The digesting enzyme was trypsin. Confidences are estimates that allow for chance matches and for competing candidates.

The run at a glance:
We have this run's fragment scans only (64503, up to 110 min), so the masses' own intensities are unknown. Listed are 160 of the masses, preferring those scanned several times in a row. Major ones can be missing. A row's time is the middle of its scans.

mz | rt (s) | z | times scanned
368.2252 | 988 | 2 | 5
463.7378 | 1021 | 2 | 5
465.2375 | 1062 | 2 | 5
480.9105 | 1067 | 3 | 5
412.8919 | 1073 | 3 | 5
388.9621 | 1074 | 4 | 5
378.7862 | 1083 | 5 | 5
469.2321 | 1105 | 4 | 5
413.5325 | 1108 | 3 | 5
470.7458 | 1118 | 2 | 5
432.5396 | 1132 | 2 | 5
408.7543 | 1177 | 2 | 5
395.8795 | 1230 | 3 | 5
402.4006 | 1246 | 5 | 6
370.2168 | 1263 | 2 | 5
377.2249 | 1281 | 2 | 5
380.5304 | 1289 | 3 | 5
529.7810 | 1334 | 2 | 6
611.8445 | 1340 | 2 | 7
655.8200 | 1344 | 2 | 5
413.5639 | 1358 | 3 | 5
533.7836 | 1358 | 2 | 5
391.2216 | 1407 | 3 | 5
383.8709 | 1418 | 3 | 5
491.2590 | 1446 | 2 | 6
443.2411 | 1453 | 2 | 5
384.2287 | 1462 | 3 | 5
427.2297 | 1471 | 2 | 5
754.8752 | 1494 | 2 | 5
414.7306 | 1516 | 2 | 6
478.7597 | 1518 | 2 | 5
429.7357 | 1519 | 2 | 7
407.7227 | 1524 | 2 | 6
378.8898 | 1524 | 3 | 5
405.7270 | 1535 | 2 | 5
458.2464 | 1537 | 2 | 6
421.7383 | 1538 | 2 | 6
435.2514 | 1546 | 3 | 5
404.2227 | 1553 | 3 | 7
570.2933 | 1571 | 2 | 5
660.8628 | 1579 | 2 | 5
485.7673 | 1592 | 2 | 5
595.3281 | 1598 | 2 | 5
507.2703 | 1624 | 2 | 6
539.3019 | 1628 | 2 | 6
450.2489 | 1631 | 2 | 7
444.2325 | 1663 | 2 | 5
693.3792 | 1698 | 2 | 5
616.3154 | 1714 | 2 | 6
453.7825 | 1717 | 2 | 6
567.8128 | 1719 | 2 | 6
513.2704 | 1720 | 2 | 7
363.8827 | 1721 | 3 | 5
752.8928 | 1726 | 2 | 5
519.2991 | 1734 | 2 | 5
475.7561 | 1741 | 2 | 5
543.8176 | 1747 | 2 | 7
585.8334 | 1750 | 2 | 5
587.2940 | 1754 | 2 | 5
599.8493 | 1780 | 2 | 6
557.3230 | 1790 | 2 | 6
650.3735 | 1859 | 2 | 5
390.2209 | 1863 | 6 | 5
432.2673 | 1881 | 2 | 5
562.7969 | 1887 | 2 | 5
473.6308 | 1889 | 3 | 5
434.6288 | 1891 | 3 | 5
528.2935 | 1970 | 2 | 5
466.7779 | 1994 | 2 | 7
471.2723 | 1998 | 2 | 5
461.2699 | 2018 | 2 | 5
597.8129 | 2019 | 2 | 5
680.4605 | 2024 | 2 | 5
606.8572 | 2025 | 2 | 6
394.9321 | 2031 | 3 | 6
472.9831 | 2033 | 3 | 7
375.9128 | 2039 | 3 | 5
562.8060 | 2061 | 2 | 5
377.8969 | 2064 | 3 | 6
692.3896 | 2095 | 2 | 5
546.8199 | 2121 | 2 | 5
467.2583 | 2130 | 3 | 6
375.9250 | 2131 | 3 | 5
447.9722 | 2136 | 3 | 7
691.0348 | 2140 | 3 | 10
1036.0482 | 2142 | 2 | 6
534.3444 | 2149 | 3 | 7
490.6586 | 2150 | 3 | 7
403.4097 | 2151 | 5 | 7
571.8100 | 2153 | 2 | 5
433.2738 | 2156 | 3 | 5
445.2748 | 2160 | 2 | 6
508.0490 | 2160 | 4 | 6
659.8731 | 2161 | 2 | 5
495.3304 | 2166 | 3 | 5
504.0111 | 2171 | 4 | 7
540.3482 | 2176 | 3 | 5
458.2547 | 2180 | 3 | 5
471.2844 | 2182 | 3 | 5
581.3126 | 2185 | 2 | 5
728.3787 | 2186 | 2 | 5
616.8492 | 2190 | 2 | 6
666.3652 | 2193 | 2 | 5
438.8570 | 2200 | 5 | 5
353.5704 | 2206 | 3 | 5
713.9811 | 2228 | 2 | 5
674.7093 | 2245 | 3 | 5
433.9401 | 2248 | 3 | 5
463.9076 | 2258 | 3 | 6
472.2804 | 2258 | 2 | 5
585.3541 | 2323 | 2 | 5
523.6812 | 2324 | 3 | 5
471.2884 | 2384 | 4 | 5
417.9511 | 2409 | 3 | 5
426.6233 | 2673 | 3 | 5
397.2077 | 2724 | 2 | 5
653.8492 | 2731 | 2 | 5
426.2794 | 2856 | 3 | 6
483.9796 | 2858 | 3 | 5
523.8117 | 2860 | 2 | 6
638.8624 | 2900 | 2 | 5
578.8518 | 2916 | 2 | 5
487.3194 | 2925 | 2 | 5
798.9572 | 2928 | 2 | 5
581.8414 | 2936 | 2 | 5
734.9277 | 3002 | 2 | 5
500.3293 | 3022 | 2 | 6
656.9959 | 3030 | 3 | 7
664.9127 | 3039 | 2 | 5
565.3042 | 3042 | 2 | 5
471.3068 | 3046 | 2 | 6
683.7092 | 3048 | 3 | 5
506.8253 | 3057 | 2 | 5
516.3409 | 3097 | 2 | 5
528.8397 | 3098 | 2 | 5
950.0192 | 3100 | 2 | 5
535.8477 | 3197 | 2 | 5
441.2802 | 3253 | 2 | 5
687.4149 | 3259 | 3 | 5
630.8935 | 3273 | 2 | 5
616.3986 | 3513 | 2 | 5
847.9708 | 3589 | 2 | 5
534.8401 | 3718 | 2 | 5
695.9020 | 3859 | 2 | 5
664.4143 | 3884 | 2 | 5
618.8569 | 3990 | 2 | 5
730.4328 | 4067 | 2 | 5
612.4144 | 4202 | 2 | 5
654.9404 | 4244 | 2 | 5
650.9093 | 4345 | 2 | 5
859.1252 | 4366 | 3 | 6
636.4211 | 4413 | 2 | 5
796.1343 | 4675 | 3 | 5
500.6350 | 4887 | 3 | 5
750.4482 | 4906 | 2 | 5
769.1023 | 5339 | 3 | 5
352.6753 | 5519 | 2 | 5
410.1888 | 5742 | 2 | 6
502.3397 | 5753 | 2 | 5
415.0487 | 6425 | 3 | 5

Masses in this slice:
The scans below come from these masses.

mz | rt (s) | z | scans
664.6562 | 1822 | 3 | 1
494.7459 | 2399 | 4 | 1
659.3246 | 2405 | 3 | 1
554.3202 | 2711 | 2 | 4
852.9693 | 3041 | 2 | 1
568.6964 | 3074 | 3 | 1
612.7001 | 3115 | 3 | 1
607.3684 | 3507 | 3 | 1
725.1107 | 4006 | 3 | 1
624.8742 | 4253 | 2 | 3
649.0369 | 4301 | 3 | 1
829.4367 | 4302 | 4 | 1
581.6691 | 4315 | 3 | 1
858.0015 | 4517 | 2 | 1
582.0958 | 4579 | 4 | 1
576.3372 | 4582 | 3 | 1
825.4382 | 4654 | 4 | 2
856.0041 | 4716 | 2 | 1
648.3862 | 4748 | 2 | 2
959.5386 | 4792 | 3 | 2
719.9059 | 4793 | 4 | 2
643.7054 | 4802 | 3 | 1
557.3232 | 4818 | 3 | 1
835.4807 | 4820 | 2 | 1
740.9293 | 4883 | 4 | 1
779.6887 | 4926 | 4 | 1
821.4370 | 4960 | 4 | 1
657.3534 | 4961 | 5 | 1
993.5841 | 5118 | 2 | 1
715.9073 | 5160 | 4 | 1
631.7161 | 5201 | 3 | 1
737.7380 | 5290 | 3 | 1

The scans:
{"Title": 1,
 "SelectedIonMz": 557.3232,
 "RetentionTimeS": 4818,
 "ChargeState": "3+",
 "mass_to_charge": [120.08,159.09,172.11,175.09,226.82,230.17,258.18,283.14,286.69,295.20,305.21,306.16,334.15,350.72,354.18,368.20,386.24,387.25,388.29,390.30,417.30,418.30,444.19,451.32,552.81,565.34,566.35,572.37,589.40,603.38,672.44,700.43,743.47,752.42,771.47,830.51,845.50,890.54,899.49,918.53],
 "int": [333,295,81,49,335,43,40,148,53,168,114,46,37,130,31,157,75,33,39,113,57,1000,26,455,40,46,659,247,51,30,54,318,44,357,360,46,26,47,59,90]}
First choice: (tmtpro)-LPGQAFWDK(tmtpro) (prob. 99%)
Interpreted peaks: 120.08 -> F immonium, 159.09 -> W immonium, 283.14 -> internal PGQ, 305.21 -> tag ion, 306.16 -> internal FW-CO, 334.15 -> internal FW, 354.18 -> internal PGQA, 368.20 -> y_3-NH3++, 390.30 -> a_1, 418.30 -> b_1, 451.32 -> y_1, 566.35 -> y_2, 572.37 -> b_3, 672.44 -> a_4, 700.43 -> b_4, 743.47 -> a_5, 752.42 -> y_3, 771.47 -> b_5, 890.54 -> a_6, 899.49 -> y_4, 918.53 -> b_6

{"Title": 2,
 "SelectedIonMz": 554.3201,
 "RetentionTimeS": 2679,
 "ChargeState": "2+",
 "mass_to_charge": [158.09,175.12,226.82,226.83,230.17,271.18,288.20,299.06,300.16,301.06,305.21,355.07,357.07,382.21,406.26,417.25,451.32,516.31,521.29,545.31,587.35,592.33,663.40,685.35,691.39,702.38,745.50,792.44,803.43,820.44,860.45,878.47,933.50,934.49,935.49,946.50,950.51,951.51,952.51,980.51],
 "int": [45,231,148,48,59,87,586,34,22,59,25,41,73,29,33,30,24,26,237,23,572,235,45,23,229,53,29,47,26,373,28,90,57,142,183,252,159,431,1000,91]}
First choice: (tmtpro)-TDAVELR (prob. 99%)
Interpreted peaks: 158.09 -> y_1-NH3, 175.12 -> y_1, 271.18 -> y_2-NH3, 288.20 -> y_2, 300.16 -> internal AVE, 305.21 -> tag ion, 406.26 -> b_1, 417.25 -> y_3, 516.31 -> y_4, 521.29 -> b_2, 545.31 -> prec-H2O++, 587.35 -> y_5, 592.33 -> b_3, 663.40 -> a_4, 685.35 -> y_6-NH3, 691.39 -> b_4, 702.38 -> y_6, 792.44 -> a_5, 820.44 -> b_5

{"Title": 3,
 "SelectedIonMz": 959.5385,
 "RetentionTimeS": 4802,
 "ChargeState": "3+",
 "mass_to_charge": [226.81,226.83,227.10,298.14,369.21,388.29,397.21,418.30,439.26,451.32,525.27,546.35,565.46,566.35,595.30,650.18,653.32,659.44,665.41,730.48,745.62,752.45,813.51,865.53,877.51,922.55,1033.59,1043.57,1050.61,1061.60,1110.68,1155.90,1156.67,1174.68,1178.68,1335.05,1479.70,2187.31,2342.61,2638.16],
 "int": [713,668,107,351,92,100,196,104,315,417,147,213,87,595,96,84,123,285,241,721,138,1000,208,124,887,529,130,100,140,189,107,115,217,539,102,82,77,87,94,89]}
First choice: (tmtpro)-LQLAM(ox)PSLPEAVQQQGISVDK(tmtpro) (prob. 99%)
Interpreted peaks: 227.10 -> internal PE, 298.14 -> internal PEA, 397.21 -> internal PEAV, 418.30 -> b_1, 451.32 -> y_1, 525.27 -> internal PEAVQ, 546.35 -> b_2, 566.35 -> y_2, 653.32 -> internal PEAVQQ, 659.44 -> b_3, 665.41 -> y_3, 730.48 -> b_4, 752.45 -> y_4, 813.51 -> b_5-CH4SO, 865.53 -> y_5, 877.51 -> b_5, 922.55 -> y_6, 1033.59 -> y_7-NH3, 1050.61 -> y_7, 1061.60 -> b_7, 1110.68 -> b_8-CH4SO, 1156.67 -> b_8-H2O, 1174.68 -> b_8, 1178.68 -> y_8

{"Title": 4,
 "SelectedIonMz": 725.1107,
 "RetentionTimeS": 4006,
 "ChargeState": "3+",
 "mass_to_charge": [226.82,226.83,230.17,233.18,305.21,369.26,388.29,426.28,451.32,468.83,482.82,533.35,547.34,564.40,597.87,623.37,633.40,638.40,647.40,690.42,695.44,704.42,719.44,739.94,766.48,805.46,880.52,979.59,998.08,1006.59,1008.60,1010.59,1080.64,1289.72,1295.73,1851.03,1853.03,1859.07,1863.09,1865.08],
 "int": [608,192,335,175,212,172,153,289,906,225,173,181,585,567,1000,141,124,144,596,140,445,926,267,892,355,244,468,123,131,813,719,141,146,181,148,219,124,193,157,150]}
First choice: (tmtpro)-K(tmtpro)NIETVNAMLK(tmtpro) (prob. 99%)
Interpreted peaks: 305.21 -> tag ion, 369.26 -> b_1++, 426.28 -> b_2++, 451.32 -> y_1, 482.82 -> b_3++, 547.34 -> b_4++, 564.40 -> y_2, 597.87 -> b_5++, 638.40 -> b_6-H2O++, 647.40 -> b_6++, 695.44 -> y_3, 704.42 -> b_7++, 719.44 -> prec-NH3+++, 739.94 -> b_8++, 766.48 -> y_4, 805.46 -> b_9++, 880.52 -> y_5, 979.59 -> y_6, 1080.64 -> y_7

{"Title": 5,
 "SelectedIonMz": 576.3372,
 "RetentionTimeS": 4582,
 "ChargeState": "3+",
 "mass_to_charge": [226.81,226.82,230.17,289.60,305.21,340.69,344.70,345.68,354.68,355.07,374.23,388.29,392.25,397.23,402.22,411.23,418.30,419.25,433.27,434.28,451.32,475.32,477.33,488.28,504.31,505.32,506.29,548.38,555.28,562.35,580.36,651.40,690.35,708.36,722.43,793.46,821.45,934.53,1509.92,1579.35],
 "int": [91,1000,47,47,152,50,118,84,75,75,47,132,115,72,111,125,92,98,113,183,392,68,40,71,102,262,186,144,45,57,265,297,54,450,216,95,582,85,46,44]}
First choice: (tmtpro)-NSW(ox)LLAAAEK(tmtpro) (prob. 90%)
Interpreted peaks: 305.21 -> tag ion, 419.25 -> b_1, 451.32 -> y_1, 488.28 -> b_2-H2O, 506.29 -> b_2, 562.35 -> y_2-H2O, 580.36 -> y_2, 651.40 -> y_3, 690.35 -> b_3-H2O, 708.36 -> b_3, 722.43 -> y_4, 793.46 -> y_5, 821.45 -> b_4, 934.53 -> b_5

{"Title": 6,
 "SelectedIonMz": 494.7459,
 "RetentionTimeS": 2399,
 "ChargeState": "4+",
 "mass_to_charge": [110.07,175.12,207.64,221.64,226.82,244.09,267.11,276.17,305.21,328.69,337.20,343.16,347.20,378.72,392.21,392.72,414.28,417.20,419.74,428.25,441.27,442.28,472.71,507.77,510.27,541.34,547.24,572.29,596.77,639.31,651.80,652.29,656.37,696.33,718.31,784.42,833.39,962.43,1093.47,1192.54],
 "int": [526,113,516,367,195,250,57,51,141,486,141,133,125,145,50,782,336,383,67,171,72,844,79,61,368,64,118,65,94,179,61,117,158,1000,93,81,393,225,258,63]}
First choice: (tmtpro)-HVDQVMEHGEYATR (prob. 99%)
Interpreted peaks: 110.07 -> H immonium, 175.12 -> y_1, 221.64 -> b_1++, 244.09 -> internal DQ, 267.11 -> internal EH, 276.17 -> y_2, 305.21 -> tag ion, 328.69 -> b_3++, 343.16 -> internal VDQ, 347.20 -> y_3, 392.72 -> b_4++, 414.28 -> a_1, 417.20 -> y_7++, 472.71 -> y_8-H2O++, 507.77 -> b_6++, 510.27 -> y_4, 541.34 -> b_2, 547.24 -> y_9++, 572.29 -> b_7++, 596.77 -> y_10++, 639.31 -> y_5, 651.80 -> y_11-H2O++, 652.29 -> y_11-NH3++, 656.37 -> b_3, 696.33 -> y_6, 718.31 -> y_12++, 784.42 -> b_4, 833.39 -> y_7, 962.43 -> y_8, 1093.47 -> y_9, 1192.54 -> y_10

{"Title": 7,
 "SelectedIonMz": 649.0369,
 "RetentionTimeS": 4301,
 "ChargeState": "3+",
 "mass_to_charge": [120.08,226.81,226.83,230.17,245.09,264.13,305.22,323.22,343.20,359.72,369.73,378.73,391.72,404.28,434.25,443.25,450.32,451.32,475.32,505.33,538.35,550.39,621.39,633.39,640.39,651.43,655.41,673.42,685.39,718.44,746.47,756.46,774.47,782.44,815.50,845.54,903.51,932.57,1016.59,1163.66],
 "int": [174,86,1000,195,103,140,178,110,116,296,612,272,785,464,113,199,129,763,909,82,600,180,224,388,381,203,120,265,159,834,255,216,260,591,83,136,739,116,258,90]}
First choice: (tmtpro)-VAPTTELFPM(ox)SK(tmtpro) (prob. 99%)
Interpreted peaks: 120.08 -> F immonium, 245.09 -> internal PM(ox), 305.22 -> tag ion, 343.20 -> y_3++, 359.72 -> y_4-CH4SO++, 391.72 -> y_4++, 404.28 -> b_1, 451.32 -> y_1, 475.32 -> b_2, 538.35 -> y_2, 621.39 -> y_3-CH4SO, 655.41 -> b_4-H2O, 673.42 -> b_4, 685.39 -> y_3, 718.44 -> y_4-CH4SO, 756.46 -> b_5-H2O, 774.47 -> b_5, 782.44 -> y_4, 903.51 -> b_6, 1016.59 -> b_7, 1163.66 -> b_8
Further peaks fit a co-eluting peptide: (tmtpro)-SIQIVSPTYTVK(tmtpro) (3+), giving 505.33 -> b_2, 550.39 -> y_2, 633.39 -> b_3, 651.43 -> y_3, 746.47 -> b_4, 845.54 -> b_5, 932.57 -> b_6

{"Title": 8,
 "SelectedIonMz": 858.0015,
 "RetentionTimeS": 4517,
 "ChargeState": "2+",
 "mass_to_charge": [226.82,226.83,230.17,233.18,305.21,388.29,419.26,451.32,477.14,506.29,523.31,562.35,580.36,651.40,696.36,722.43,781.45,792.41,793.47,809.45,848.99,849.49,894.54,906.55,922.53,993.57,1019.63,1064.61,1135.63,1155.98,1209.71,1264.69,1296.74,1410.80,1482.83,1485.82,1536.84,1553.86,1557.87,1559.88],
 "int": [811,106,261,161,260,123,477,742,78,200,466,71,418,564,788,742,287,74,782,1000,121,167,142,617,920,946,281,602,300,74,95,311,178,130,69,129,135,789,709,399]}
Relative to scan 5, the neutral mass is about 12.00 Da lighter. Recurring here: scan 5's b_1, b_2, y_1, y_2, y_3, y_4 and y_5. Moved by the same mass: that scan's b_3 to 696.36, b_4 to 809.45, b_5 to 922.53.
First choice: (tmtpro)-NSW(kyn)LLAAAEK(tmtpro) (prob. 90%)
Interpreted peaks: 305.21 -> tag ion, 419.26 -> b_1, 451.32 -> y_1, 506.29 -> b_2, 562.35 -> y_2-H2O, 580.36 -> y_2, 651.40 -> y_3, 696.36 -> b_3, 722.43 -> y_4, 781.45 -> a_4, 792.41 -> b_4-NH3, 793.47 -> y_5, 809.45 -> b_4, 848.99 -> prec-H2O++, 849.49 -> prec-NH3++, 894.54 -> a_5, 906.55 -> y_6, 922.53 -> b_5, 993.57 -> b_6, 1019.63 -> y_7, 1064.61 -> b_7, 1135.63 -> b_8, 1209.71 -> y_8, 1264.69 -> b_9, 1296.74 -> y_9

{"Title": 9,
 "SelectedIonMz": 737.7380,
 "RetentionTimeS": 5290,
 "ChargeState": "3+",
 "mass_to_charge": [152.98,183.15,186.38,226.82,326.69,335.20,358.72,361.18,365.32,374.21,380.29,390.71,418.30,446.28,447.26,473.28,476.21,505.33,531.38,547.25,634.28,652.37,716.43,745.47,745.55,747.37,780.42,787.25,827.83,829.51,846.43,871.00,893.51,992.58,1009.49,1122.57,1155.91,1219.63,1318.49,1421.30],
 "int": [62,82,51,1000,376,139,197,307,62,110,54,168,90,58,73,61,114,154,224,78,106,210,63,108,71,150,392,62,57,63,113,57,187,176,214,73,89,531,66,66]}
First choice: (tmtpro)-SLM(ox)QLVPIYVLSAN(deam)GER (prob. 99%)
Interpreted peaks: 361.18 -> y_3, 374.21 -> internal PIY, 473.28 -> internal VPIY, 476.21 -> y_4, 505.33 -> b_2, 547.25 -> y_5, 634.28 -> y_6, 652.37 -> b_3, 716.43 -> b_4-CH4SO, 747.37 -> y_7, 780.42 -> b_4, 829.51 -> b_5-CH4SO, 846.43 -> y_8, 893.51 -> b_5, 992.58 -> b_6, 1009.49 -> y_9, 1122.57 -> y_10, 1219.63 -> y_11

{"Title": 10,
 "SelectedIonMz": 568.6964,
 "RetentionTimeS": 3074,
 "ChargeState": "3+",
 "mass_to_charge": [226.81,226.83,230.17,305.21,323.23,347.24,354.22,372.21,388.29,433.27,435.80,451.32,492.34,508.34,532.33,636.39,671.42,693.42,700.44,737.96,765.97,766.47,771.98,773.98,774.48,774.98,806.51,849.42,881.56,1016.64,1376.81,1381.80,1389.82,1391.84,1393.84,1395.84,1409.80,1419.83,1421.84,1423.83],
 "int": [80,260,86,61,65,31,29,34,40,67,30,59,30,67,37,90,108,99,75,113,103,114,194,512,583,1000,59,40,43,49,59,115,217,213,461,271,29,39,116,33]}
First choice: (tmtpro)-QVRPLIGQGK(tmtpro) (prob. 90%)
Interpreted peaks: 305.21 -> tag ion, 433.27 -> b_1, 451.32 -> y_1, 508.34 -> y_2, 636.39 -> y_3, 671.42 -> b_3-NH3, 693.42 -> y_4, 806.51 -> y_5, 881.56 -> b_5-NH3, 1016.64 -> y_7

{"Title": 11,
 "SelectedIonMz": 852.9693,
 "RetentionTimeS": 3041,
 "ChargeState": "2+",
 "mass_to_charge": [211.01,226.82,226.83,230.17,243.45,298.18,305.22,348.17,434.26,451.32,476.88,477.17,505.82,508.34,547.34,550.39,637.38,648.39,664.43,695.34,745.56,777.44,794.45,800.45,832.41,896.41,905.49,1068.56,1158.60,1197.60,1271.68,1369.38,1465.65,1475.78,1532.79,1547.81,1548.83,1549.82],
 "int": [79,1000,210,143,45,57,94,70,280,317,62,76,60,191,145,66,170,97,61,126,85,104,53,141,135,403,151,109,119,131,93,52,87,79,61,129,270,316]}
First choice: (tmtpro)-EITEQYEGK(tmtpro) (prob. 99%)
Interpreted peaks: 305.22 -> tag ion, 434.26 -> b_1, 451.32 -> y_1, 508.34 -> y_2, 547.34 -> b_2, 637.38 -> y_3, 648.39 -> b_3, 777.44 -> b_4, 800.45 -> y_4, 905.49 -> b_5, 1068.56 -> b_6, 1158.60 -> y_7, 1197.60 -> b_7, 1271.68 -> y_8

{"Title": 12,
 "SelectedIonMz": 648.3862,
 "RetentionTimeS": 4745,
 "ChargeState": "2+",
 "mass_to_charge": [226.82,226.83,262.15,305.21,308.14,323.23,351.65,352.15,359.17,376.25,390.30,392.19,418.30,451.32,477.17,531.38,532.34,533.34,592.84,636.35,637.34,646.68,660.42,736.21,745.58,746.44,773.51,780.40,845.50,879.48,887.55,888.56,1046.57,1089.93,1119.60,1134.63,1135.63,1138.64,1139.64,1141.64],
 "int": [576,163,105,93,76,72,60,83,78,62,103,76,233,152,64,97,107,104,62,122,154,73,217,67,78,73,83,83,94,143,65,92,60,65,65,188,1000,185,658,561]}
First choice: (tmtpro)-LIELNFSR (prob. 99%)
Interpreted peaks: 262.15 -> y_2, 305.21 -> tag ion, 390.30 -> a_1, 392.19 -> y_3-NH3, 418.30 -> b_1, 531.38 -> b_2, 636.35 -> y_5, 660.42 -> b_3, 773.51 -> b_4, 887.55 -> b_5

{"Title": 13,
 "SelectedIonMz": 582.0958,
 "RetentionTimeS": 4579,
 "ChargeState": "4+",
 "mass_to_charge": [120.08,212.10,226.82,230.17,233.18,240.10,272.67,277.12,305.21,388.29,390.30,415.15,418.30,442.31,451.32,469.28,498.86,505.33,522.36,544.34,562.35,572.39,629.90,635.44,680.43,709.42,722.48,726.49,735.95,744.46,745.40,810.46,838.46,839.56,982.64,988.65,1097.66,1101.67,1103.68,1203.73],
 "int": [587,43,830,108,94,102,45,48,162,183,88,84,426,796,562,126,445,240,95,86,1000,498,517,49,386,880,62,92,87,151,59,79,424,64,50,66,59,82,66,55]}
First choice: (tmtpro)-ISGFEQTDFLK(tmtpro)K(tmtpro) (prob. 99%)
Interpreted peaks: 120.08 -> F immonium, 277.12 -> internal FE, 305.21 -> tag ion, 390.30 -> a_1, 418.30 -> b_1, 442.31 -> y_2++, 451.32 -> y_1, 498.86 -> y_3++, 505.33 -> b_2, 544.34 -> b_3-H2O, 562.35 -> b_3, 572.39 -> y_4++, 629.90 -> y_5++, 680.43 -> y_6++, 709.42 -> b_4, 735.95 -> y_7-NH3++, 744.46 -> y_7++, 810.46 -> a_5, 838.46 -> b_5

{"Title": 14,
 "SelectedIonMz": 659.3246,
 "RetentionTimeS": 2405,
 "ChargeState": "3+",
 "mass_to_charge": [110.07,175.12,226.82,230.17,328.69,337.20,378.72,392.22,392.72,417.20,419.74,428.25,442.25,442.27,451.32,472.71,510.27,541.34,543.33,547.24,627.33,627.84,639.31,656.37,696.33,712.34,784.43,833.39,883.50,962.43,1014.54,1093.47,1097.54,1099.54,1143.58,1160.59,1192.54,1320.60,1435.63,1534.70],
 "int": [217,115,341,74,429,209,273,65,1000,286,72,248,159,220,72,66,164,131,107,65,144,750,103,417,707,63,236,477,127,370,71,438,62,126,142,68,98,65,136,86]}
The same neutral mass as scan 6, at another charge and at about the same time. The peaks in common include that scan's y_5, y_6, y_7, y_7++, y_8, y_9, y_9++ and y_10.
First choice: (tmtpro)-HVDQVMEHGEYATR (prob. 99%)
Interpreted peaks: 110.07 -> H immonium, 175.12 -> y_1, 328.69 -> b_3++, 392.72 -> b_4++, 417.20 -> y_7++, 442.25 -> b_5++, 442.27 -> b_1, 472.71 -> y_8-H2O++, 510.27 -> y_4, 541.34 -> b_2, 547.24 -> y_9++, 639.31 -> y_5, 656.37 -> b_3, 696.33 -> y_6, 784.43 -> b_4, 833.39 -> y_7, 883.50 -> b_5, 962.43 -> y_8, 1014.54 -> b_6, 1093.47 -> y_9, 1143.58 -> b_7, 1192.54 -> y_10, 1320.60 -> y_11, 1435.63 -> y_12, 1534.70 -> y_13

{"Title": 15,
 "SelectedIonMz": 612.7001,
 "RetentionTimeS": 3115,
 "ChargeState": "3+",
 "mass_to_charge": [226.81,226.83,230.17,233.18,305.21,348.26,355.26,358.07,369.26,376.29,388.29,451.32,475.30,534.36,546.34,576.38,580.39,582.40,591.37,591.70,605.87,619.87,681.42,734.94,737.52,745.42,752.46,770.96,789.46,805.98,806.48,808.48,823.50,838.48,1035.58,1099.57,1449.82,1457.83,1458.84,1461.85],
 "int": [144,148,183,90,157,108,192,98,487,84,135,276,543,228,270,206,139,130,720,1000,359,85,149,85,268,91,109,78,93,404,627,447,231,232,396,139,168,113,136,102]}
First choice: (tmtpro)-K(tmtpro)PN(deam)AAFM(ox)K(tmtpro) (prob. 98%)
Interpreted peaks: 305.21 -> tag ion, 369.26 -> b_1++, 451.32 -> y_1, 475.30 -> b_3++, 534.36 -> y_2-CH4SO, 546.34 -> b_5++, 591.37 -> prec-CH4SO+++, 591.70 -> prec-CH4SO+++ isotope, 619.87 -> b_6++, 681.42 -> y_3-CH4SO, 737.52 -> b_1, 745.42 -> y_3, 752.46 -> y_4-CH4SO, 823.50 -> y_5-CH4SO, 1035.58 -> y_7-CH4SO, 1099.57 -> y_7

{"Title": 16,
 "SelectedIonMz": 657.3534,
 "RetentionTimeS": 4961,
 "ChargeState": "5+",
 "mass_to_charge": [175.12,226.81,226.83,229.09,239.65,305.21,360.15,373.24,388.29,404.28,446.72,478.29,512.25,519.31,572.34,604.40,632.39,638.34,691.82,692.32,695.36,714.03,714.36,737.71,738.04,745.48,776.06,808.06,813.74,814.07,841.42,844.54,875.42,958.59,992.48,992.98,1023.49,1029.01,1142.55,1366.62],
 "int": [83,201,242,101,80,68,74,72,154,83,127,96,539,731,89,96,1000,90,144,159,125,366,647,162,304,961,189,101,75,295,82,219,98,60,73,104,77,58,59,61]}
First choice: (tmtpro)-VDILVNNAGGGGPK(tmtpro)PFDMPMADFRR (prob. 99%)
Interpreted peaks: 175.12 -> y_1, 229.09 -> internal NN, 239.65 -> y_3++, 305.21 -> tag ion, 360.15 -> internal PFD, 404.28 -> b_1, 446.72 -> y_7++, 478.29 -> y_3, 512.25 -> y_8++, 519.31 -> b_2, 604.40 -> a_3, 632.39 -> b_3, 691.82 -> y_11++, 692.32 -> y_11++ isotope, 714.03 -> y_17+++, 714.36 -> y_17+++ isotope, 737.71 -> y_18+++, 738.04 -> y_18+++ isotope, 745.48 -> b_4, 813.74 -> y_20+++, 844.54 -> b_5, 875.42 -> y_7-NH3, 958.59 -> b_6, 1023.49 -> y_8

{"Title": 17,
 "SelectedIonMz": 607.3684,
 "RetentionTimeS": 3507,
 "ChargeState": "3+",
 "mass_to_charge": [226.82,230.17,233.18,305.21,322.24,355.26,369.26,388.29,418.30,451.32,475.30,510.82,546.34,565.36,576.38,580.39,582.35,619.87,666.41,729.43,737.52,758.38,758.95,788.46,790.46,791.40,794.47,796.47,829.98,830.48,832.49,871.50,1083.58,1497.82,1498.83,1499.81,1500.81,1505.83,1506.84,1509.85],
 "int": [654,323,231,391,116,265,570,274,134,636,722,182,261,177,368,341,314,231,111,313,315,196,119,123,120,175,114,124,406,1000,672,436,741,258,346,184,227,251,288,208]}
Relative to scan 15, this peptide measures about 16.00 Da lighter. Shared peaks include that scan's b_1, b_1++, b_3++, b_5++, b_6++ and y_1. Moved by the same mass: that scan's y_3 to 729.43, y_7 to 1083.58.
First choice: (tmtpro)-K(tmtpro)PN(deam)AAFMK(tmtpro) (prob. 98%)
Interpreted peaks: 305.21 -> tag ion, 369.26 -> b_1++, 451.32 -> y_1, 475.30 -> b_3++, 510.82 -> b_4++, 546.34 -> b_5++, 619.87 -> b_6++, 729.43 -> y_3, 737.52 -> b_1, 871.50 -> y_5, 1083.58 -> y_7

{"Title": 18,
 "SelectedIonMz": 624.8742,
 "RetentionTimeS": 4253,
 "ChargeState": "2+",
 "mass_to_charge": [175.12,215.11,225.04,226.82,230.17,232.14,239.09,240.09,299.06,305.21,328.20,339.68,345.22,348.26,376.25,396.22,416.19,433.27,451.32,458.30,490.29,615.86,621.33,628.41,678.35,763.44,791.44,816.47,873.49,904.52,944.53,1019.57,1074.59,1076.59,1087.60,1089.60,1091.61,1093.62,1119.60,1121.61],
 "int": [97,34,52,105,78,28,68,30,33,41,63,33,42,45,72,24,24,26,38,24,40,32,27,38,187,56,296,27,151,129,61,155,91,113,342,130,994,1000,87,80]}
First choice: (tmtpro)-AGGMGLILGR (prob. 99%)
Interpreted peaks: 175.12 -> y_1, 215.11 -> y_2-NH3, 232.14 -> y_2, 305.21 -> tag ion, 328.20 -> y_3-NH3, 345.22 -> y_3, 348.26 -> a_1, 376.25 -> b_1, 433.27 -> b_2, 458.30 -> y_4, 490.29 -> b_3, 615.86 -> prec-H2O++, 621.33 -> b_4, 628.41 -> y_6, 678.35 -> b_5, 763.44 -> a_6, 791.44 -> b_6, 816.47 -> y_8, 873.49 -> y_9, 904.52 -> b_7

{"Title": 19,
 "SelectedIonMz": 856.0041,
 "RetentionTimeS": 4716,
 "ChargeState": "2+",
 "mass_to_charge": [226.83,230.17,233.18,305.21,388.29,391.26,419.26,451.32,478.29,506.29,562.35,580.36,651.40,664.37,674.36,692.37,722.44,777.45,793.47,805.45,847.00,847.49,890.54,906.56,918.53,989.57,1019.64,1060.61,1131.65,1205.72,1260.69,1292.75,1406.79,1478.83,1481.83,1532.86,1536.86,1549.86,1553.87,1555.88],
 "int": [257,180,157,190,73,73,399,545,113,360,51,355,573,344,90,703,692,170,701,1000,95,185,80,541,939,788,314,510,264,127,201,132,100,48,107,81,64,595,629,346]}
Relative to scan 8, this peptide measures about 3.99 Da lighter. The peaks in common include that scan's b_2, y_1, y_2, y_3, y_4, y_5, y_6 and y_7. Shifted by that mass: scan 8's b_3 to 692.37, b_4 to 805.45, b_5 to 918.53, b_6 to 989.57, b_7 to 1060.61.
First choice: (tmtpro)-NSWLLAAAEK(tmtpro) (prob. 99%)
Interpreted peaks: 305.21 -> tag ion, 391.26 -> a_1, 419.26 -> b_1, 451.32 -> y_1, 478.29 -> a_2, 506.29 -> b_2, 562.35 -> y_2-H2O, 580.36 -> y_2, 651.40 -> y_3, 664.37 -> a_3, 674.36 -> b_3-H2O, 692.37 -> b_3, 722.44 -> y_4, 777.45 -> a_4, 793.47 -> y_5, 805.45 -> b_4, 847.00 -> prec-H2O++, 847.49 -> prec-NH3++, 890.54 -> a_5, 906.56 -> y_6, 918.53 -> b_5, 989.57 -> b_6, 1019.64 -> y_7, 1060.61 -> b_7, 1131.65 -> b_8, 1205.72 -> y_8, 1260.69 -> b_9, 1292.75 -> y_9

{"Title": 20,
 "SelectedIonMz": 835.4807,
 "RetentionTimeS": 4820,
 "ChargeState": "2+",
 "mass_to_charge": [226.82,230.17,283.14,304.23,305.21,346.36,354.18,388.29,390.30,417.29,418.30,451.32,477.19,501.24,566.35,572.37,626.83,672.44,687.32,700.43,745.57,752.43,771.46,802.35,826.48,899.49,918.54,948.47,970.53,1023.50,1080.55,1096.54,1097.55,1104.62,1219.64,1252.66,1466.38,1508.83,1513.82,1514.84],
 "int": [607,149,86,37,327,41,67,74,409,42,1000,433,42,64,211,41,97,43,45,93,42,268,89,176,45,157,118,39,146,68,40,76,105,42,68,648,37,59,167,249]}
Same neutral mass as scan 1, at another charge and at about the same time. Shared peaks include that scan's b_3, b_4, b_5, b_6, y_1, y_2, y_3 and y_4.
First choice: (tmtpro)-LPGQAFWDK(tmtpro) (prob. 99%)
Interpreted peaks: 283.14 -> internal PGQ, 305.21 -> tag ion, 354.18 -> internal PGQA, 390.30 -> a_1, 418.30 -> b_1, 451.32 -> y_1, 501.24 -> internal PGQAF, 566.35 -> y_2, 572.37 -> b_3, 626.83 -> y_8++, 672.44 -> a_4, 687.32 -> internal PGQAFW, 700.43 -> b_4, 752.43 -> y_3, 771.46 -> b_5, 826.48 -> prec-H2O++, 899.49 -> y_4, 918.54 -> b_6, 970.53 -> y_5, 1104.62 -> b_7, 1219.64 -> b_8, 1252.66 -> y_8

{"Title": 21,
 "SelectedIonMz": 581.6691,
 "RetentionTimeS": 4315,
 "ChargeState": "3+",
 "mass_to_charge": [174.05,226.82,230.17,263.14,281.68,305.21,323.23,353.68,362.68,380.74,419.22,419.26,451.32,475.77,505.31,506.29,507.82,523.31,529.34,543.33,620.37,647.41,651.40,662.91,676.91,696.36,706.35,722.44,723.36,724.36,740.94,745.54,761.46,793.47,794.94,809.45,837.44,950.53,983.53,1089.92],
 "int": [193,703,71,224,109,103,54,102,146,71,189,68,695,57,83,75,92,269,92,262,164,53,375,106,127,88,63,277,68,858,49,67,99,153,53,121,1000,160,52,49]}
Compared with scan 19, the neutral mass is about 31.99 Da heavier. The peaks in common include scan 19's b_1, b_2, y_1, y_3, y_4 and y_5. Moved by the same mass: scan 19's b_3 to 724.36, b_4 to 837.44, b_5 to 950.53.
First choice: (tmtpro)-NSW(diox)LLAAAEK(tmtpro) (prob. 90%)
Interpreted peaks: 281.68 -> y_2-H2O++, 305.21 -> tag ion, 419.26 -> b_1, 451.32 -> y_1, 506.29 -> b_2, 651.40 -> y_3, 696.36 -> a_3, 706.35 -> b_3-H2O, 722.44 -> y_4, 724.36 -> b_3, 793.47 -> y_5, 809.45 -> a_4, 837.44 -> b_4, 950.53 -> b_5

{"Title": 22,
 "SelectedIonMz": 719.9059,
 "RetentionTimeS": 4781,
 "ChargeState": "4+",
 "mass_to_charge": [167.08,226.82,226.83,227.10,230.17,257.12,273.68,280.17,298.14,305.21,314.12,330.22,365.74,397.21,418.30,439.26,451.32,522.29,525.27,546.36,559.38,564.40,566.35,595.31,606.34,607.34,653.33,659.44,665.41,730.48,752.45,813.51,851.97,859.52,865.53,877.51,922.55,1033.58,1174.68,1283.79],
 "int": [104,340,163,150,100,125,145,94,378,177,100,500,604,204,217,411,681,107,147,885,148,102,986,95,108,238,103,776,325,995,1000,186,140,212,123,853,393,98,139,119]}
Same neutral mass as scan 3, in a different charge state and at about the same time. Shared peaks include scan 3's b_5, b_8, y_1, y_2, y_3, y_4, y_5 and y_6.
First choice: (tmtpro)-LQLAM(ox)PSLPEAVQQQGISVDK(tmtpro) (prob. 99%)
Interpreted peaks: 227.10 -> internal PE, 257.12 -> internal QQ, 298.14 -> internal PEA, 305.21 -> tag ion, 397.21 -> internal PEAV, 418.30 -> b_1, 451.32 -> y_1, 525.27 -> internal PEAVQ, 546.36 -> b_2, 566.35 -> y_2, 595.31 -> internal PSLPEA, 653.33 -> internal PEAVQQ, 659.44 -> b_3, 665.41 -> y_3, 730.48 -> b_4, 752.45 -> y_4, 813.51 -> b_5-CH4SO, 851.97 -> y_13++, 865.53 -> y_5, 877.51 -> b_5, 922.55 -> y_6, 1033.58 -> y_7-NH3, 1174.68 -> b_8

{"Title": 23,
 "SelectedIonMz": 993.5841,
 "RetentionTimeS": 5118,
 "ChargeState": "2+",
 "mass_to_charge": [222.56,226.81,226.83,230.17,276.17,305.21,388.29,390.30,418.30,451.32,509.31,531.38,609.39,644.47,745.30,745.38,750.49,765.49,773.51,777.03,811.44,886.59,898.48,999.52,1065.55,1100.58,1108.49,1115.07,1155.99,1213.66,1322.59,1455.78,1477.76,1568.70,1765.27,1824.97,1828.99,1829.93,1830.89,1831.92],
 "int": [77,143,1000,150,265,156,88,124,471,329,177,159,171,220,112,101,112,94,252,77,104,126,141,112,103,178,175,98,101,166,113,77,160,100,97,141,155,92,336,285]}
First choice: (tmtpro)-ILLELTTSSDSAK(tmtpro) (prob. 99%)
Interpreted peaks: 305.21 -> tag ion, 390.30 -> a_1, 418.30 -> b_1, 451.32 -> y_1, 531.38 -> b_2, 609.39 -> y_3, 644.47 -> b_3, 773.51 -> b_4, 811.44 -> y_5, 886.59 -> b_5, 898.48 -> y_6, 999.52 -> y_7, 1100.58 -> y_8, 1213.66 -> y_9, 1455.78 -> y_11

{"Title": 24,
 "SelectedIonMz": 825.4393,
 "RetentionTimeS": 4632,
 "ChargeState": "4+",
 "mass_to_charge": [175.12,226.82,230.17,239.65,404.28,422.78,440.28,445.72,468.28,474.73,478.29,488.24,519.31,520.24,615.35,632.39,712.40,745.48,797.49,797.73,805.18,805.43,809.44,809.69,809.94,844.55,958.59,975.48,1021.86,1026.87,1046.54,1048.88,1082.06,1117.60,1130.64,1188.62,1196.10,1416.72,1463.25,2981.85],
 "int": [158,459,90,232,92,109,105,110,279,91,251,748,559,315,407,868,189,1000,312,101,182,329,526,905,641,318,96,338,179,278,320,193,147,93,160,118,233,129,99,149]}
First choice: (tmtpro)-VDILVNNAGGGGPK(tmtpro)PFDM(ox)PMADFRR (prob. 45%); alternatively (tmtpro)-VDILVNNAGGGGPK(tmtpro)PFDMPM(ox)ADFRR (prob. 45%)
Positional isomers that this scan does not fully resolve.
Interpreted peaks for the first candidate: 175.12 -> y_1, 239.65 -> y_3++, 404.28 -> b_1, 440.28 -> internal ILVN, 478.29 -> y_3, 488.24 -> y_8-CH4SO++, 519.31 -> b_2, 520.24 -> y_8++, 632.39 -> b_3, 745.48 -> b_4, 809.44 -> prec-CH4SO++++, 809.69 -> prec-CH4SO++++ isotope, 809.94 -> prec-CH4SO++++ 2nd isotope, 844.55 -> b_5, 958.59 -> b_6, 975.48 -> y_8-CH4SO, 1130.64 -> b_17++

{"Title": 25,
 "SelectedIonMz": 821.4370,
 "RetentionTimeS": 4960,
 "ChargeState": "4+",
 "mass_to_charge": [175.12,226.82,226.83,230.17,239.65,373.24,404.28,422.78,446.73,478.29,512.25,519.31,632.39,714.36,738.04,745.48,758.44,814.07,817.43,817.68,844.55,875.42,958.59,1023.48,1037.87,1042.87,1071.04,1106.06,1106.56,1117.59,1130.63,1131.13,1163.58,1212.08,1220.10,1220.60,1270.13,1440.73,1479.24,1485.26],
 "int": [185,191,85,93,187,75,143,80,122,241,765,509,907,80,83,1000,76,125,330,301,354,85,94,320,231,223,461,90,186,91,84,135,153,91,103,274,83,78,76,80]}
The same neutral mass as scan 16, in a different charge state and at about the same time. Shared peaks include that scan's b_5, b_6, y_1, y_3, y_3++, y_7++, y_8 and y_8++.
First choice: (tmtpro)-VDILVNNAGGGGPK(tmtpro)PFDMPMADFRR (prob. 90%)
Interpreted peaks: 175.12 -> y_1, 239.65 -> y_3++, 404.28 -> b_1, 446.73 -> y_7++, 478.29 -> y_3, 512.25 -> y_8++, 519.31 -> b_2, 632.39 -> b_3, 745.48 -> b_4, 844.55 -> b_5, 875.42 -> y_7-NH3, 958.59 -> b_6, 1023.48 -> y_8, 1106.06 -> y_18++, 1106.56 -> y_18++ isotope, 1130.63 -> b_17++, 1131.13 -> b_17++ isotope, 1220.10 -> y_20++, 1220.60 -> y_20++ isotope

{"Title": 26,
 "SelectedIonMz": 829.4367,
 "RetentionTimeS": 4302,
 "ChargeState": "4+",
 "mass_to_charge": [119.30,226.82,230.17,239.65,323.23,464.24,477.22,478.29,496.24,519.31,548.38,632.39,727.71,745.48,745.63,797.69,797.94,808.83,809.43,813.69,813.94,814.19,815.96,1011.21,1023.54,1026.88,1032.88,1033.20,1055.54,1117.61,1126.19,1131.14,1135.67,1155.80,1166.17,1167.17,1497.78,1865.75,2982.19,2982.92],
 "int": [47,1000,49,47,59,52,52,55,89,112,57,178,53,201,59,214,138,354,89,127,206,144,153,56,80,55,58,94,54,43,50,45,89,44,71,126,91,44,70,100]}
Relative to scan 16, the neutral mass is about 31.99 Da heavier. Shared peaks include that scan's b_2, b_3, b_4, y_3 and y_3++.
First choice: (tmtpro)-VDILVNNAGGGGPK(tmtpro)PFDM(ox)PM(ox)ADFRR (prob. 60%)
Interpreted peaks: 239.65 -> y_3++, 478.29 -> y_3, 519.31 -> b_2, 632.39 -> b_3, 745.48 -> b_4

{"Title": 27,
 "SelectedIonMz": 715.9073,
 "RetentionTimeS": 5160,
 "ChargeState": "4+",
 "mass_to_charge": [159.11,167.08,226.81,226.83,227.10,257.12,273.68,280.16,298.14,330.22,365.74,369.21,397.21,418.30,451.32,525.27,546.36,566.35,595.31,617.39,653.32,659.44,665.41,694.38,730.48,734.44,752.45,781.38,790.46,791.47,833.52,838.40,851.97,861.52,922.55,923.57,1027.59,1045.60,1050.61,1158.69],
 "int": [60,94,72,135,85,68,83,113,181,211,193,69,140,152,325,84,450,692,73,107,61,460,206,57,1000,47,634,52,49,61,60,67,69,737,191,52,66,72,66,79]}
Compared with scan 3, the neutral mass is about 15.99 Da lighter. Shared peaks include scan 3's b_3, b_4, y_1, y_2, y_3, y_4, y_6 and y_7. Shifted by that mass: scan 3's b_5 to 861.52, b_7 to 1045.60, b_8 to 1158.69.
First choice: (tmtpro)-LQLAMPSLPEAVQQQGISVDK(tmtpro) (prob. 99%)
Interpreted peaks: 227.10 -> internal PE, 257.12 -> internal QQ, 298.14 -> internal PEA, 397.21 -> internal PEAV, 418.30 -> b_1, 451.32 -> y_1, 525.27 -> internal PEAVQ, 546.36 -> b_2, 566.35 -> y_2, 595.31 -> internal PSLPEA, 653.32 -> internal PEAVQQ, 659.44 -> b_3, 665.41 -> y_3, 730.48 -> b_4, 734.44 -> y_4-H2O, 752.45 -> y_4, 833.52 -> a_5, 851.97 -> y_13++, 861.52 -> b_5, 922.55 -> y_6, 1027.59 -> b_7-H2O, 1045.60 -> b_7, 1050.61 -> y_7, 1158.69 -> b_8

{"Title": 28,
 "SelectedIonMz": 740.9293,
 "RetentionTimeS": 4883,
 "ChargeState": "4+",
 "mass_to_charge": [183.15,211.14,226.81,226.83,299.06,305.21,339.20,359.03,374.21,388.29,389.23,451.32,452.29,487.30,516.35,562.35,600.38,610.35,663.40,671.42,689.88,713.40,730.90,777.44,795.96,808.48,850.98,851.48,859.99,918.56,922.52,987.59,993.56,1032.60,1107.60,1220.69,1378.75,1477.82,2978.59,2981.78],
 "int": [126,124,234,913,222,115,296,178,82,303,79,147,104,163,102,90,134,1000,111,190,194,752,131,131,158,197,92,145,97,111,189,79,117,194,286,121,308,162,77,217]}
First choice: AALTK(tmtpro)ENPLQIVGTINANHALLAQR (prob. 99%)
Interpreted peaks: 305.21 -> tag ion, 339.20 -> b_4-H2O, 374.21 -> y_3, 452.29 -> internal PLQI, 487.30 -> y_4, 600.38 -> y_5, 663.40 -> internal TK(tmtpro)E, 671.42 -> y_6, 689.88 -> y_13++, 730.90 -> y_14-NH3++, 777.44 -> internal TK(tmtpro)EN, 795.96 -> y_15++, 808.48 -> y_7, 850.98 -> y_16-H2O++, 851.48 -> y_16-NH3++, 859.99 -> y_16++, 918.56 -> b_6, 922.52 -> y_8, 993.56 -> y_9, 1032.60 -> b_7, 1107.60 -> y_10, 1220.69 -> y_11, 1378.75 -> y_13, 1477.82 -> y_14

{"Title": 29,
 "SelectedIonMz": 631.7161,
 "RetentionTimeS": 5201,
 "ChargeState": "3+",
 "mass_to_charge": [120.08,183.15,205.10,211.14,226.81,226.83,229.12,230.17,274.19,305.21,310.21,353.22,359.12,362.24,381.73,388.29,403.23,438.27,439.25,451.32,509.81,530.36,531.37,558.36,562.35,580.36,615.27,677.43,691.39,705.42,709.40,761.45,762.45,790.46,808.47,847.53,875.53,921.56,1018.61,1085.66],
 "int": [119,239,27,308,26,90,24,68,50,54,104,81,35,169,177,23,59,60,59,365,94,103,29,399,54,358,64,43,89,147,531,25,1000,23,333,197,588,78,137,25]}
First choice: (tmtpro)-GPVFGLPLVEEK(tmtpro) (prob. 99%)
Interpreted peaks: 120.08 -> F immonium, 183.15 -> internal LP-CO, 205.10 -> internal FG, 211.14 -> internal LP, 229.12 -> internal VE, 305.21 -> tag ion, 310.21 -> internal PLV, 362.24 -> b_1, 439.25 -> internal PLVE, 451.32 -> y_1, 509.81 -> y_6++, 530.36 -> a_3, 558.36 -> b_3, 562.35 -> y_2-H2O, 580.36 -> y_2, 677.43 -> a_4, 691.39 -> y_3-H2O, 705.42 -> b_4, 709.40 -> y_3, 762.45 -> b_5, 790.46 -> y_4-H2O, 808.47 -> y_4, 847.53 -> a_6, 875.53 -> b_6, 921.56 -> y_5, 1018.61 -> y_6, 1085.66 -> b_8

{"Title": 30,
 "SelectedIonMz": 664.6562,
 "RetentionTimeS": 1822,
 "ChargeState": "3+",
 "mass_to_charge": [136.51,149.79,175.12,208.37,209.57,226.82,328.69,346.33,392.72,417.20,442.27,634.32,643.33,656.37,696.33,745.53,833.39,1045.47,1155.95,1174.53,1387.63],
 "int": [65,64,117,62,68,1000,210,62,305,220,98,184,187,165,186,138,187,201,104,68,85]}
Compared with scan 6, this peptide measures about 15.99 Da heavier. The peaks in common include that scan's b_3, b_3++, b_4++, y_1, y_6, y_7 and y_7++.
First choice: (tmtpro)-HVDQVM(ox)EHGEYATR (prob. 90%)
Interpreted peaks: 175.12 -> y_1, 328.69 -> b_3++, 392.72 -> b_4++, 417.20 -> y_7++, 442.27 -> b_1, 643.33 -> prec-CH4SO+++, 656.37 -> b_3, 696.33 -> y_6, 833.39 -> y_7, 1045.47 -> y_9-CH4SO, 1387.63 -> y_12-CH4SO

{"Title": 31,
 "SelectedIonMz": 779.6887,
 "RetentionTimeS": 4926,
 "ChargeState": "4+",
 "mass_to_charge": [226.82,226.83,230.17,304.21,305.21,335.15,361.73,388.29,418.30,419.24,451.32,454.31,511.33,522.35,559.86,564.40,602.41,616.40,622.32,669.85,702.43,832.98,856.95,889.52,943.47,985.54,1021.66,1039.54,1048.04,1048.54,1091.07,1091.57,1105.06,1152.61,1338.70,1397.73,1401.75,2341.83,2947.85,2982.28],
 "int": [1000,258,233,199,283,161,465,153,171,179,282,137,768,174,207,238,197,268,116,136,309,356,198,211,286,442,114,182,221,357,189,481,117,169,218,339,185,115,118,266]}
First choice: (tmtpro)-GK(tmtpro)LNPIGDNFIWLSDDDRK(tmtpro) (prob. 99%)
Interpreted peaks: 304.21 -> y_2++, 305.21 -> tag ion, 361.73 -> y_3++, 419.24 -> y_4++, 451.32 -> y_1, 454.31 -> b_3++, 511.33 -> b_4++, 559.86 -> b_5++, 616.40 -> b_6++, 669.85 -> y_8++, 702.43 -> b_8++, 832.98 -> b_10++, 856.95 -> y_11++, 889.52 -> b_11++, 1021.66 -> b_4, 1039.54 -> y_6, 1048.04 -> y_15++, 1048.54 -> y_15++ isotope, 1105.06 -> y_16++, 1152.61 -> y_7, 1338.70 -> y_8

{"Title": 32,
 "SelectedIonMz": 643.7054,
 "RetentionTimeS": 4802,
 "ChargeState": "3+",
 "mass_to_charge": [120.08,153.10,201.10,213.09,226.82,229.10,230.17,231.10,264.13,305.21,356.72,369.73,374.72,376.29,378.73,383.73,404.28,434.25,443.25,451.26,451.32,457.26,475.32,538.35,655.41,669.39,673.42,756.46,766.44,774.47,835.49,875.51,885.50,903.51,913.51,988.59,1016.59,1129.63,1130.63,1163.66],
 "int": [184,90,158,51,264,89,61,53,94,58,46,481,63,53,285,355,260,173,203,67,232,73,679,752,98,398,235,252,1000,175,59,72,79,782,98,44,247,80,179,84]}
Against scan 7, the neutral mass is about 15.99 Da lighter. Shared peaks include scan 7's b_2, b_4, b_5, b_6, b_7, b_8, y_1 and y_2. Shifted by that mass, divided by the ion's charge: scan 7's y_3 to 669.39, y_4 to 766.44, y_4++ to 383.73.
First choice: (tmtpro)-VAPTTELFPMSK(tmtpro) (prob. 99%)
Interpreted peaks: 120.08 -> F immonium, 201.10 -> internal PM-CO, 213.09 -> internal TE-H2O, 229.10 -> internal PM, 231.10 -> internal TE, 305.21 -> tag ion, 374.72 -> y_4-H2O++, 376.29 -> a_1, 383.73 -> y_4++, 404.28 -> b_1, 451.32 -> y_1, 457.26 -> y_5++, 475.32 -> b_2, 538.35 -> y_2, 655.41 -> b_4-H2O, 669.39 -> y_3, 673.42 -> b_4, 756.46 -> b_5-H2O, 766.44 -> y_4, 774.47 -> b_5, 875.51 -> a_6, 885.50 -> b_6-H2O, 903.51 -> b_6, 913.51 -> y_5, 988.59 -> a_7, 1016.59 -> b_7, 1163.66 -> b_8

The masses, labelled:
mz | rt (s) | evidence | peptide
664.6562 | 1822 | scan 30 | (tmtpro)-HVDQVM(ox)EHGEYATR
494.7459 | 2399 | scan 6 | (tmtpro)-HVDQVMEHGEYATR
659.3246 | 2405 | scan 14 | (tmtpro)-HVDQVMEHGEYATR
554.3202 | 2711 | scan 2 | (tmtpro)-TDAVELR
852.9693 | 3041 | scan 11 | (tmtpro)-EITEQYEGK(tmtpro)
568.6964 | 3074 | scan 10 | (tmtpro)-QVRPLIGQGK(tmtpro)
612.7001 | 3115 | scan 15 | (tmtpro)-K(tmtpro)PN(deam)AAFM(ox)K(tmtpro)
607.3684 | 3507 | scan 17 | (tmtpro)-K(tmtpro)PN(deam)AAFMK(tmtpro)
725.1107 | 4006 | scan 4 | (tmtpro)-K(tmtpro)NIETVNAMLK(tmtpro)
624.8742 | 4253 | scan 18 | (tmtpro)-AGGMGLILGR
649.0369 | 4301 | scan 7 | (tmtpro)-VAPTTELFPM(ox)SK(tmtpro)
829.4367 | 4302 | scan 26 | (tmtpro)-VDILVNNAGGGGPK(tmtpro)PFDM(ox)PM(ox)ADFRR (uncertain)
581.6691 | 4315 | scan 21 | (tmtpro)-NSW(diox)LLAAAEK(tmtpro)
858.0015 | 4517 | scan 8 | (tmtpro)-NSW(kyn)LLAAAEK(tmtpro)
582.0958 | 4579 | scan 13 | (tmtpro)-ISGFEQTDFLK(tmtpro)K(tmtpro)
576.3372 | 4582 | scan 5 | (tmtpro)-NSW(ox)LLAAAEK(tmtpro)
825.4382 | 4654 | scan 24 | (tmtpro)-VDILVNNAGGGGPK(tmtpro)PFDM(ox)PMADFRR (site uncertain)
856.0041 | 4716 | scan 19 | (tmtpro)-NSWLLAAAEK(tmtpro)
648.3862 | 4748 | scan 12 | (tmtpro)-LIELNFSR
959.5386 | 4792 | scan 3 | (tmtpro)-LQLAM(ox)PSLPEAVQQQGISVDK(tmtpro)
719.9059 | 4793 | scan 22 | (tmtpro)-LQLAM(ox)PSLPEAVQQQGISVDK(tmtpro)
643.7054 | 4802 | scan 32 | (tmtpro)-VAPTTELFPMSK(tmtpro)
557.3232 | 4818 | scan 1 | (tmtpro)-LPGQAFWDK(tmtpro)
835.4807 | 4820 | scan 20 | (tmtpro)-LPGQAFWDK(tmtpro)
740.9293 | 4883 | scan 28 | AALTK(tmtpro)ENPLQIVGTINANHALLAQR
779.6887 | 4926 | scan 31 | (tmtpro)-GK(tmtpro)LNPIGDNFIWLSDDDRK(tmtpro)
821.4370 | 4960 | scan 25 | (tmtpro)-VDILVNNAGGGGPK(tmtpro)PFDMPMADFRR
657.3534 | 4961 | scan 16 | (tmtpro)-VDILVNNAGGGGPK(tmtpro)PFDMPMADFRR
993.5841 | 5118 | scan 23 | (tmtpro)-ILLELTTSSDSAK(tmtpro)
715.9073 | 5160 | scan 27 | (tmtpro)-LQLAMPSLPEAVQQQGISVDK(tmtpro)
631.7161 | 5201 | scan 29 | (tmtpro)-GPVFGLPLVEEK(tmtpro)
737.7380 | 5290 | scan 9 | (tmtpro)-SLM(ox)QLVPIYVLSAN(deam)GER